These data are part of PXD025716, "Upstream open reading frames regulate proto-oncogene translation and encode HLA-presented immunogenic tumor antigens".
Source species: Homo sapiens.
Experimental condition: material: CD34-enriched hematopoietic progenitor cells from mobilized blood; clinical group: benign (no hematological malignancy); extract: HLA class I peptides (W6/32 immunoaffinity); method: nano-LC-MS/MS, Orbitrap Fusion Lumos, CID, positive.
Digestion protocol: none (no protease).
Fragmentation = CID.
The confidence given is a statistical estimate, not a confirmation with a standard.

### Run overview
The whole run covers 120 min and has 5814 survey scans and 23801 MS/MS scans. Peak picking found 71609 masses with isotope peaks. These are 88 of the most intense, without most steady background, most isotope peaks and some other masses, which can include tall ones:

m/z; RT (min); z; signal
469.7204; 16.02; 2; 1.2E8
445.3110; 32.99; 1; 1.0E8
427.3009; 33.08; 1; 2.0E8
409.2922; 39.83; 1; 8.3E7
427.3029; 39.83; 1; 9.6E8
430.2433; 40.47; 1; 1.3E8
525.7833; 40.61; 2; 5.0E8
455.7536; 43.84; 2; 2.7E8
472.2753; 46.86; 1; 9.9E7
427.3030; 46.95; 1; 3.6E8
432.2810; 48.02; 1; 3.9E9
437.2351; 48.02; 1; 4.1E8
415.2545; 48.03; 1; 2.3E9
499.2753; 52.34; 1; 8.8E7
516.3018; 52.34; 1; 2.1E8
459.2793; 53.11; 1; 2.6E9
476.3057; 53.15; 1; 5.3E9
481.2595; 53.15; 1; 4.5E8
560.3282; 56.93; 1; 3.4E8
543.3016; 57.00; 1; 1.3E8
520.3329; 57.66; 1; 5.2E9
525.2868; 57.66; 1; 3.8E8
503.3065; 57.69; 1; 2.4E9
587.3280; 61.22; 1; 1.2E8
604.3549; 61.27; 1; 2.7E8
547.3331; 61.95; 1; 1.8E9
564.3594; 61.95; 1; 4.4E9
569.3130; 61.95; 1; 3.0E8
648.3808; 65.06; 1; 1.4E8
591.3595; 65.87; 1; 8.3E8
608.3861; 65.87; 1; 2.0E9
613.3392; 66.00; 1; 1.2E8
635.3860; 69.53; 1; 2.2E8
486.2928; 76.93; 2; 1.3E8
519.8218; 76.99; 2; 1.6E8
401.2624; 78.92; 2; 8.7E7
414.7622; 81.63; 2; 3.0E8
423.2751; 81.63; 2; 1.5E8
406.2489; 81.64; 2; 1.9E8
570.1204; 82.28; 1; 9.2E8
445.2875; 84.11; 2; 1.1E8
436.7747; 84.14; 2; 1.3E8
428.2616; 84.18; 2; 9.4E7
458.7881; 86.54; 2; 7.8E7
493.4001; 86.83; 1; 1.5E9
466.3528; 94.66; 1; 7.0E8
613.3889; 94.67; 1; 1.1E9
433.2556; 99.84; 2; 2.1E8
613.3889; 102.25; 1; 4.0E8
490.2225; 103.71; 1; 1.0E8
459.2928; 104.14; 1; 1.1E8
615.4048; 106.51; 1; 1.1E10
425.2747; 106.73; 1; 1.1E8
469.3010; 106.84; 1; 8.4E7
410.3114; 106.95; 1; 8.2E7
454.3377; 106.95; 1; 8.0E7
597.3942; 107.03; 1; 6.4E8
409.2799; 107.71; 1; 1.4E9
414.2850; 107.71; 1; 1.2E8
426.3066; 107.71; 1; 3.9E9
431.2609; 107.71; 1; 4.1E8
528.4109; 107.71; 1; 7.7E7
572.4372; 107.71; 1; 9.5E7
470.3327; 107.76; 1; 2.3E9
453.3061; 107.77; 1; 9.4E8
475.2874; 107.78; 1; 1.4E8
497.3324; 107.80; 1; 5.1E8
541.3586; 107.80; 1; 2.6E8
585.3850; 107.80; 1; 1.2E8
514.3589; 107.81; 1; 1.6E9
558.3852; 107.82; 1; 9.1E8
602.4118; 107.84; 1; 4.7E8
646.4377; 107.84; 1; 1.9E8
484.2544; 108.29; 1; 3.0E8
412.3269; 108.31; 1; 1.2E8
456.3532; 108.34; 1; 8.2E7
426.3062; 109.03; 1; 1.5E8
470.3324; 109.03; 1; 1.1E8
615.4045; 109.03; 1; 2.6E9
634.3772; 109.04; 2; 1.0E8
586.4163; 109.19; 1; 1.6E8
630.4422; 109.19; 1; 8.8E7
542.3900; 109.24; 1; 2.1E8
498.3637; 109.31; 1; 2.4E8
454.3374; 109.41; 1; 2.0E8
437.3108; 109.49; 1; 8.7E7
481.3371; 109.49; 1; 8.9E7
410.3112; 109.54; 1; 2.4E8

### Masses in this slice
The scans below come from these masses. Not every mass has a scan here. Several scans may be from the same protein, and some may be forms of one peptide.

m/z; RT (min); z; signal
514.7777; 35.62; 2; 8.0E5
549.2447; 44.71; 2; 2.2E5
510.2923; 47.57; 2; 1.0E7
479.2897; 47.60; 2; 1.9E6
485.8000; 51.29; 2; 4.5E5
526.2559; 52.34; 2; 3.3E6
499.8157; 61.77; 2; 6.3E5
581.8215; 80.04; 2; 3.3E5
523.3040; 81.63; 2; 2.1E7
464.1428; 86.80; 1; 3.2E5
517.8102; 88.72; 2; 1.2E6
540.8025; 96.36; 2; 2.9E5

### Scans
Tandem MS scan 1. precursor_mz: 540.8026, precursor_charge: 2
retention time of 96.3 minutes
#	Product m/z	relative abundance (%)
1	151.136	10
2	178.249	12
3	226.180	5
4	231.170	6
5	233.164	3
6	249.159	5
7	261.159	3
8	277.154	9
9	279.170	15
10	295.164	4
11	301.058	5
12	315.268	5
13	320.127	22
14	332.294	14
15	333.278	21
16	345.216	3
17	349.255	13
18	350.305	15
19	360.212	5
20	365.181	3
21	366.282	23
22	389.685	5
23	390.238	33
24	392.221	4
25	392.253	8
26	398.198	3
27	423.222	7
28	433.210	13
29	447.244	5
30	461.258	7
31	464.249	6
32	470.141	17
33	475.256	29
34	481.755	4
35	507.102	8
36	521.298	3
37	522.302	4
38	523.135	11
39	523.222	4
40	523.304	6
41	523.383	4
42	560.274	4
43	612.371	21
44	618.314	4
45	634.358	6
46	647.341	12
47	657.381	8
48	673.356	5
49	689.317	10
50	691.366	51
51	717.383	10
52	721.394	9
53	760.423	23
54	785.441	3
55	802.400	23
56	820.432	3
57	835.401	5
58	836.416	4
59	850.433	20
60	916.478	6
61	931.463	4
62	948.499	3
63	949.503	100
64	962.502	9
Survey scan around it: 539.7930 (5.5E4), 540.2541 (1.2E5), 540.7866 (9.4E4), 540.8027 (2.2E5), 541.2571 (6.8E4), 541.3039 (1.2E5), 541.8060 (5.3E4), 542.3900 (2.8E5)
Marked peaks: y2 231.17; y3 360.21; y4 447.24; y6 691.37; b2 277.15; b3 390.24; b5 634.36; b6 721.39; b7 850.43; b8 949.50; y6-H2O 673.36; a2 249.16; int PFSEV 560.27
Top candidate: YILPFSEVL, 99%
From: Exostosin-2 (EXT2, Q93063)

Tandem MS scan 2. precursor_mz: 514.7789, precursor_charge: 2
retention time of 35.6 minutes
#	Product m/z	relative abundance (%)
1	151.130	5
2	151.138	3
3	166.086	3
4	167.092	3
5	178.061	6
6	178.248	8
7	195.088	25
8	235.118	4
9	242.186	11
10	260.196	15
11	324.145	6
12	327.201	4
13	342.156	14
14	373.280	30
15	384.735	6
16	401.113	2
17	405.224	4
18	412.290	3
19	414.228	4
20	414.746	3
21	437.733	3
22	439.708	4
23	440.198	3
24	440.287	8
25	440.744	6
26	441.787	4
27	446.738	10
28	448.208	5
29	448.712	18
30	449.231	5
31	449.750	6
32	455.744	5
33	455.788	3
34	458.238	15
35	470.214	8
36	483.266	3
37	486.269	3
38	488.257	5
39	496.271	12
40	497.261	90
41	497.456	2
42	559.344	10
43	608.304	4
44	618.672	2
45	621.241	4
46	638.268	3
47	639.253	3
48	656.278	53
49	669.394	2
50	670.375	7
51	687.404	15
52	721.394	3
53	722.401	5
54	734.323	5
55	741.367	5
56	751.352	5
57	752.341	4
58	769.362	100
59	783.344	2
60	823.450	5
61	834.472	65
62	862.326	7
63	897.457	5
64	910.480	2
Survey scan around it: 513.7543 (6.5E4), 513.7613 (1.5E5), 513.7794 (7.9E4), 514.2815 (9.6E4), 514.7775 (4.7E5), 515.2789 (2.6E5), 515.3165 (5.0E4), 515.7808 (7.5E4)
Marked peaks: y2 260.20; y3 373.28; y5 559.34; y6 687.40; y7 834.47; y8 2+ 486.27; b2 195.09; b3 342.16; b4 470.21; b6 656.28; b7 769.36; b8 897.46; b8 2+ 449.23; y2-H2O 242.19; y6-H2O 669.39; y6-NH3 670.38; b3-H2O 324.15; b6-H2O 638.27; b6-NH3 639.25; b7-H2O 751.35; b7-NH3 752.34; a2 167.09; a7 741.37
Top candidate: GHFQGEIKL, 99%
From: Phosphatidylinositol 3,4,5-trisphosphate 5-phosphatase 1 (INPP5D, Q92835)

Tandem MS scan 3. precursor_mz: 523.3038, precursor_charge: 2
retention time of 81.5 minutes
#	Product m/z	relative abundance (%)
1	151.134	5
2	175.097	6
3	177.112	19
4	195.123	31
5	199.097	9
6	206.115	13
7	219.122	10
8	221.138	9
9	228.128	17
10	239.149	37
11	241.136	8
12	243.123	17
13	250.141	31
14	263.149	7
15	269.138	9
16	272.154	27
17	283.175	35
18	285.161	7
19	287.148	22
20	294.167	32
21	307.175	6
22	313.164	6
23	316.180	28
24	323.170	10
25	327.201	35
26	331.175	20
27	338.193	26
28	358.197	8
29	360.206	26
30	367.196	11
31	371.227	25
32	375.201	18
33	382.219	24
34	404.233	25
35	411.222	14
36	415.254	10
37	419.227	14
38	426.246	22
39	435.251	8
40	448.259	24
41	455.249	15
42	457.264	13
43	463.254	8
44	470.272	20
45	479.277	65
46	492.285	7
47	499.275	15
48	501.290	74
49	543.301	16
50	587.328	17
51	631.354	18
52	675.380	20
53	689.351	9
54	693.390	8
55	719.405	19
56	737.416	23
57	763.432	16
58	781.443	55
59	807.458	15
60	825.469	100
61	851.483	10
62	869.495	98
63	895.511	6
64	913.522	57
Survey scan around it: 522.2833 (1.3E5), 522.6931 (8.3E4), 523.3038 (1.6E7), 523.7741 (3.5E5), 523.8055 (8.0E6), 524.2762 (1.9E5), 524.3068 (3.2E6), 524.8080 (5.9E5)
Marked peaks: none
Top candidate: no peptide assigned

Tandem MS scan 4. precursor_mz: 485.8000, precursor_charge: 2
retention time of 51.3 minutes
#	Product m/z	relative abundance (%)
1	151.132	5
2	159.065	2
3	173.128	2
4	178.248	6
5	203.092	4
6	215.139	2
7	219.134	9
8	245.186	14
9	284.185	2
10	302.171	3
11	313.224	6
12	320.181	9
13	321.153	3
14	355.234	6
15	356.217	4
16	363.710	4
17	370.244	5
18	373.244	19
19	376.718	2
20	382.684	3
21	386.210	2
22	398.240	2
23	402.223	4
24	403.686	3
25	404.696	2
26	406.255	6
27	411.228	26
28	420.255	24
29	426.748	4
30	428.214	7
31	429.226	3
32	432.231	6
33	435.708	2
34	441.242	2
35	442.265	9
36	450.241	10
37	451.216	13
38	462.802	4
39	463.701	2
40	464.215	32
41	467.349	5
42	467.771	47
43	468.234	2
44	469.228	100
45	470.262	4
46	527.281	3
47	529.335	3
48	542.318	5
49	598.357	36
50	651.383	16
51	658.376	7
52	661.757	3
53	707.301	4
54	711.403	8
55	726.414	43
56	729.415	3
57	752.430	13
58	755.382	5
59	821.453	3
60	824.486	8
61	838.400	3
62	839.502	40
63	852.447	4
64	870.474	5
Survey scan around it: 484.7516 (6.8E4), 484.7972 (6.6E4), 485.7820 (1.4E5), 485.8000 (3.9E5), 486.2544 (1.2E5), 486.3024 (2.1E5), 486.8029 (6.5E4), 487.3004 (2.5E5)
Marked peaks: y2 245.19; y3 373.24; y5 529.34; y6 658.38; y7 729.42; b3 313.22; b4 442.27; b6 598.36; b7 726.41; b7 2+ 363.71; b8 839.50; b8 2+ 420.26; y3-H2O 355.23; y3-NH3 356.22; y7-H2O 711.40; y8-H2O 824.49; int GVQL 398.24
Top candidate: KLAEGVQLL, 99%
From: WD repeat-containing protein 11 (WDR11, Q9BZH6)

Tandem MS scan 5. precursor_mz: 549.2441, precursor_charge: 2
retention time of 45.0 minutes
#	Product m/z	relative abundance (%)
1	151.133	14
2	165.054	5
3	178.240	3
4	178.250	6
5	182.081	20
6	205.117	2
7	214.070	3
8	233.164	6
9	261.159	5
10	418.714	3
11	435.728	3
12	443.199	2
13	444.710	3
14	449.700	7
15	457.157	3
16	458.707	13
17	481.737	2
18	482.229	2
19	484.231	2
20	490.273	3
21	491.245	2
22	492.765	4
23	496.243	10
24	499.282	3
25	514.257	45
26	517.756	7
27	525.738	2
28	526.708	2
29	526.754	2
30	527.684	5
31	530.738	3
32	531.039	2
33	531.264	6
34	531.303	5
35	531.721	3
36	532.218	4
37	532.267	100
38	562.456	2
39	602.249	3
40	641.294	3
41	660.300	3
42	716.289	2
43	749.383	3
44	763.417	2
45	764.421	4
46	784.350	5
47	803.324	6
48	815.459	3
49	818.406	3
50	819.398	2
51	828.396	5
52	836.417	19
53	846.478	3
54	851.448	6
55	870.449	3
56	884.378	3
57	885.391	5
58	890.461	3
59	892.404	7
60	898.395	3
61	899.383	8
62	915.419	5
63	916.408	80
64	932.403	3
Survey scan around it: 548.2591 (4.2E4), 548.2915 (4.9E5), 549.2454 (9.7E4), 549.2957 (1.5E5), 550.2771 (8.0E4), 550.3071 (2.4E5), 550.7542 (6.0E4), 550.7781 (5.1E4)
Marked peaks: y1 182.08; y4 496.24; b5 602.25; b6 716.29; b7 803.32; b8 916.41; b8-H2O 898.40; b8-NH3 899.38
Top candidate: VPM[Oxidation]EENSIY, 95%
From: Docking protein 3 (DOK3, Q7L591)

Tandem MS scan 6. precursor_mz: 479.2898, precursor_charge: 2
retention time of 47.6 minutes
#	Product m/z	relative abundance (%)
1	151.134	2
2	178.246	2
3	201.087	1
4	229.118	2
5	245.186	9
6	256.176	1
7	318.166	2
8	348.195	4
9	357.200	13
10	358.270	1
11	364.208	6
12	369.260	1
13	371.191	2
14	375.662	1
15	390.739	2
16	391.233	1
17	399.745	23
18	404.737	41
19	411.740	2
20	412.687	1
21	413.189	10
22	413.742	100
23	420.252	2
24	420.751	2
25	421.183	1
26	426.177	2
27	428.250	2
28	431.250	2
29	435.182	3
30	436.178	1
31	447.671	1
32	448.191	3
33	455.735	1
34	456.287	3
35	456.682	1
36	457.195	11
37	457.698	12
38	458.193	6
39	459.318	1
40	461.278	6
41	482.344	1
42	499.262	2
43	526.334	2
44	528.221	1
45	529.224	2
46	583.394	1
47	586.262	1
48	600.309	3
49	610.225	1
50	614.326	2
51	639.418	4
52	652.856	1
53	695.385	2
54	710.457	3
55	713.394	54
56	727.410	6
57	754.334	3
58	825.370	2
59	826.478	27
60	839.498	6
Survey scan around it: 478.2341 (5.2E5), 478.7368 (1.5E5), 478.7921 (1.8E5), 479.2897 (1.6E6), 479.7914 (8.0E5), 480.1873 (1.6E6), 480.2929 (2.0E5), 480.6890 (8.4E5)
Marked peaks: y2 245.19; y3 358.27; y4 459.32; b2 256.18; b5 499.26; b6 600.31; b7 713.39; b7 2+ 357.20; b8 826.48; b8 2+ 413.74; y8-H2O 2+ 420.75; b7-H2O 695.39; b7-H2O 2+ 348.20; b8-H2O 2+ 404.74
Top candidate: VRDGATLIL, 99%
From: Plexin-B2 (PLXNB2, O15031)

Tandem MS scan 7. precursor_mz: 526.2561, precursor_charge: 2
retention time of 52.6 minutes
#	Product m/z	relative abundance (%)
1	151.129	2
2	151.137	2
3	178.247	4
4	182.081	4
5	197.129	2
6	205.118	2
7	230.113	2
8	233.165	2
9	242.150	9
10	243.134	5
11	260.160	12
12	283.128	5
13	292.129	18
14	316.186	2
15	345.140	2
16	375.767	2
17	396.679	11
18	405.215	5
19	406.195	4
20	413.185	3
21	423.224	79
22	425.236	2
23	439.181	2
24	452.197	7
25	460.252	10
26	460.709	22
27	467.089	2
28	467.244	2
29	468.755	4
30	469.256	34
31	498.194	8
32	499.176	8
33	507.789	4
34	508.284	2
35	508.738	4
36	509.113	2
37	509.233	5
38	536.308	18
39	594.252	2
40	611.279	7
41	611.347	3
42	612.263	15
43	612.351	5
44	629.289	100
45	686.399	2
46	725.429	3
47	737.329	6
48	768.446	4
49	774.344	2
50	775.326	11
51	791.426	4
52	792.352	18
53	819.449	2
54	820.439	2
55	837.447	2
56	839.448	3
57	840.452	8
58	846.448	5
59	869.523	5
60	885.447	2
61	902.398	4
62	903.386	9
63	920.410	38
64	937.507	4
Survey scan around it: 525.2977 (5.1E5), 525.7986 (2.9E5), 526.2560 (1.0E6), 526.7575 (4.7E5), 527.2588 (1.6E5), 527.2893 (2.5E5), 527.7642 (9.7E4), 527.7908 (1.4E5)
Marked peaks: y2 260.16; y3 423.22; y4 536.31; b2 230.11; b3 345.14; b6 629.29; b7 792.35; b8 920.41; y2-H2O 242.15; y2-NH3 243.13; y3-H2O 405.22; y3-NH3 406.20; b5-H2O 498.19; b5-NH3 499.18; b6-H2O 611.28; b6-NH3 612.26; b7-H2O 774.34; b7-NH3 775.33; b8-H2O 902.40; b8-NH3 903.39; int YQ 292.13
Top candidate: TQDGNIYQL, 85% / QTDGNIYQL, 15%
These differ by one swap of neighbours.
From: Proteasomal ATPase-associated factor 1 (PAAF1, Q9BRP4)

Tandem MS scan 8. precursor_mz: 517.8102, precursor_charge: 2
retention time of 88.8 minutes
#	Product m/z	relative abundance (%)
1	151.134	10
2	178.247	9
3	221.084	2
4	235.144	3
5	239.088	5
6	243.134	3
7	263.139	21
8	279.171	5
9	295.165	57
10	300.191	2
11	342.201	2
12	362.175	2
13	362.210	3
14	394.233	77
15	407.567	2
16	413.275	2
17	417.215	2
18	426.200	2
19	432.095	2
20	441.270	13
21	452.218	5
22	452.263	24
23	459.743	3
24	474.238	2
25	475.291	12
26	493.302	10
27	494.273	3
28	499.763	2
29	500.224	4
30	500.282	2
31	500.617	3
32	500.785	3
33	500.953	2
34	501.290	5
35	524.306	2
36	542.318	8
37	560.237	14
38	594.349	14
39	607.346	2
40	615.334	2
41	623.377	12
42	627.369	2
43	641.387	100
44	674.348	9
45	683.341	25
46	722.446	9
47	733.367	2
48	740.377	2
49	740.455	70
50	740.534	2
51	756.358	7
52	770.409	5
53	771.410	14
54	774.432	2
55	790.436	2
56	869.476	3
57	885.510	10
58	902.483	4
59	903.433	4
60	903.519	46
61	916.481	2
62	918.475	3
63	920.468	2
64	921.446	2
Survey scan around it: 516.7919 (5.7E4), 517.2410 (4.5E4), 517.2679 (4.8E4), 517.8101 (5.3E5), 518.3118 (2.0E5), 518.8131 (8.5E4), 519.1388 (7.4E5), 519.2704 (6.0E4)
Marked peaks: y2 295.17; y3 394.23; y4 493.30; y5 594.35; b3 342.20; b4 441.27; b5 542.32; b6 641.39; b7 740.46; b8 903.52; y4-H2O 475.29; y7-H2O 790.44; b5-H2O 524.31; b6-H2O 623.38; b7-H2O 722.45; b8-H2O 885.51; a4 413.28; int VY-CO 235.14; int VY 263.14; int VTV 300.19
Top candidate: ILDVTVVYL, 99%
From: Cyclin-F (CCNF, P41002)

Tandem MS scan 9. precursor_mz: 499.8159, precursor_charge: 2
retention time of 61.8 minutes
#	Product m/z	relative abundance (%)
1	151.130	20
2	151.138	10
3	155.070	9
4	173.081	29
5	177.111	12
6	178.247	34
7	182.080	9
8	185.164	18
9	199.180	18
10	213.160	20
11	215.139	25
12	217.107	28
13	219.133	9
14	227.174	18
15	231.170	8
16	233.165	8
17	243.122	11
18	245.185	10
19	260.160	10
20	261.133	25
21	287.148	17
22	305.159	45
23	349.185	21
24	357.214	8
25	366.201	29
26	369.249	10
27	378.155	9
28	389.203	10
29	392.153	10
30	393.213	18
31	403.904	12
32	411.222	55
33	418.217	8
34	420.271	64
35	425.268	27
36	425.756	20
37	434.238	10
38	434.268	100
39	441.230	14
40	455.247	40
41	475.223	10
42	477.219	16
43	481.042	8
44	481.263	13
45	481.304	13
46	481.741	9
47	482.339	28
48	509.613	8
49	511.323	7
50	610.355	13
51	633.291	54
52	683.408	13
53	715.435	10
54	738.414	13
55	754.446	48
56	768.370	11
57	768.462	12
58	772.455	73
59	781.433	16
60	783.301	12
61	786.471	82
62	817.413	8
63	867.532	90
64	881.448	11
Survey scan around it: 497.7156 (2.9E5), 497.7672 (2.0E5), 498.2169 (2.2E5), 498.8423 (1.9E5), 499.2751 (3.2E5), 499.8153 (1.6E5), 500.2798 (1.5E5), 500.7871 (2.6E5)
Marked peaks: y2 245.19; y7 715.44; y8 786.47; b2 213.16; b7 683.41; b8 754.45; b9 867.53; b9 2+ 434.27; y2-H2O 227.17; y4-H2O 369.25; y8-H2O 768.46; b5-H2O 2+ 233.17; b9-H2O 2+ 425.27; b9-NH3 2+ 425.76; a2 185.16
Top candidate: IVAAKEAALI, 90%

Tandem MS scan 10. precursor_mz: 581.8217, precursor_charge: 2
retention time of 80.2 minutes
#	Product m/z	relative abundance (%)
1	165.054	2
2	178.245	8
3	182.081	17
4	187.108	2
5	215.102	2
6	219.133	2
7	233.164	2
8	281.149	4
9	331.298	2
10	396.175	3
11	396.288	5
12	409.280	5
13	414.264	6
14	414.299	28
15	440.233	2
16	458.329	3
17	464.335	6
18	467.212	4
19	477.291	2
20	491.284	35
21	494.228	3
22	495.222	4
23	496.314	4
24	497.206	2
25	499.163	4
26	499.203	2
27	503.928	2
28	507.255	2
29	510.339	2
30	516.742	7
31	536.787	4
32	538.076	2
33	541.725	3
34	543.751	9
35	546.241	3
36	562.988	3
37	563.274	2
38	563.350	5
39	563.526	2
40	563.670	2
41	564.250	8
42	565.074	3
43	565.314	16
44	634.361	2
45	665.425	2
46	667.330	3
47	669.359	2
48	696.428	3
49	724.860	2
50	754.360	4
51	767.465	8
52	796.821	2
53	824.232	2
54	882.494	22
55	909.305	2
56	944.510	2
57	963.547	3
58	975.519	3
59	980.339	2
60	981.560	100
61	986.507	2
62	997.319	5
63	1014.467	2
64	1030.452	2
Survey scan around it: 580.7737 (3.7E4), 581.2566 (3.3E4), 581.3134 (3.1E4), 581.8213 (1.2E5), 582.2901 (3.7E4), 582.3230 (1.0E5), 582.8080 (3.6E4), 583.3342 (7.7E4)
Marked peaks: y1 182.08; y2 281.15; y3 396.18; y4 467.21; y6 667.33; y7 754.36; b4 409.28; b5 496.31; b7 696.43; b8 767.47; b9 882.49; b10 981.56; b10-H2O 963.55; int VS 187.11; int DV 215.10
Top candidate: LPVVSSLADVY, 99%
From: Protein transport protein Sec24B (SEC24B, O95487)

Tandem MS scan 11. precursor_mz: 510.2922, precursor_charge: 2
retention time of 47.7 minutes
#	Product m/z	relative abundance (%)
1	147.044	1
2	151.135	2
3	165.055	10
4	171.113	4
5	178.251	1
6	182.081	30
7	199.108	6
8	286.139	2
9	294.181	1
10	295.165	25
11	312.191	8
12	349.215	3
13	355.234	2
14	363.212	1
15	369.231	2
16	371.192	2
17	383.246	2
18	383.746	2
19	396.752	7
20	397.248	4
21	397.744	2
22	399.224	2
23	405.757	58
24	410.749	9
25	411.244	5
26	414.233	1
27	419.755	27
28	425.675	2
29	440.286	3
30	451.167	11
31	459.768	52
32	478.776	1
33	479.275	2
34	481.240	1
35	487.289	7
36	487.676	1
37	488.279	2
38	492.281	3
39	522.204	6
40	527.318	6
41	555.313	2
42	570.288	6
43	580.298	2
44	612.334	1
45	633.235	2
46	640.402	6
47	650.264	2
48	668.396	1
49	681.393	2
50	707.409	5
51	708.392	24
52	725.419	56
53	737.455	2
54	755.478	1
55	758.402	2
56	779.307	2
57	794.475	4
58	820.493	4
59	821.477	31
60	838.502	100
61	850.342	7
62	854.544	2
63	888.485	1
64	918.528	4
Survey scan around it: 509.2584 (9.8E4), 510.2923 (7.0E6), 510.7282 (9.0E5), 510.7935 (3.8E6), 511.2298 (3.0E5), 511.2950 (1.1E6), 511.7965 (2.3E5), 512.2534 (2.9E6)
Marked peaks: y1 182.08; y2 295.17; y5 580.30; y6 708.39; y7 821.48; y7 2+ 411.24; y8 918.53; y8 2+ 459.77; b2 199.11; b3 312.19; b4 440.29; b5 555.31; b6 612.33; b7 725.42; b7 2+ 363.21; b8 838.50; b8 2+ 419.76; b3-H2O 294.18; b7-H2O 707.41; b8-H2O 820.49; b8-H2O 2+ 410.75; a2 171.11; a5 527.32; int DGI 286.14; int DGIL 399.22; int IKDG 414.23
Top candidate: TPIKDGILY, 99%
From: Docking protein 3 (DOK3, Q7L591)

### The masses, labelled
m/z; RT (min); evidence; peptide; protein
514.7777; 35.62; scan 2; GHFQGEIKL; INPP5D
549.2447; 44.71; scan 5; VPM[Oxidation]EENSIY; DOK3
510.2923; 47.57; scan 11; TPIKDGILY; DOK3
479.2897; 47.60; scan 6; VRDGATLIL; PLXNB2
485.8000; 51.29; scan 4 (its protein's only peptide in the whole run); KLAEGVQLL; WDR11 (rests on one peptide)
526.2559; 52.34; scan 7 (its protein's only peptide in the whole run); TQDGNIYQL; PAAF1 (rests on one peptide)
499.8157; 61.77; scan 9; IVAAKEAALI; -
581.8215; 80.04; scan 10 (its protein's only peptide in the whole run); LPVVSSLADVY; SEC24B (rests on one peptide)
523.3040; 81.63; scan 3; likely a PEG-type polymer or detergent, in a series with steps of C2H4O; -
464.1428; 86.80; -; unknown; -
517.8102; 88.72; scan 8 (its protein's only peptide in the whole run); ILDVTVVYL; CCNF (rests on one peptide)
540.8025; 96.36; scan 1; YILPFSEVL; EXT2

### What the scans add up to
- Scans 5 and 11: 2 peptides of Docking protein 3 (DOK3, Q7L591). These scans cover residues 62-70 and 200-208 of its 496 residues.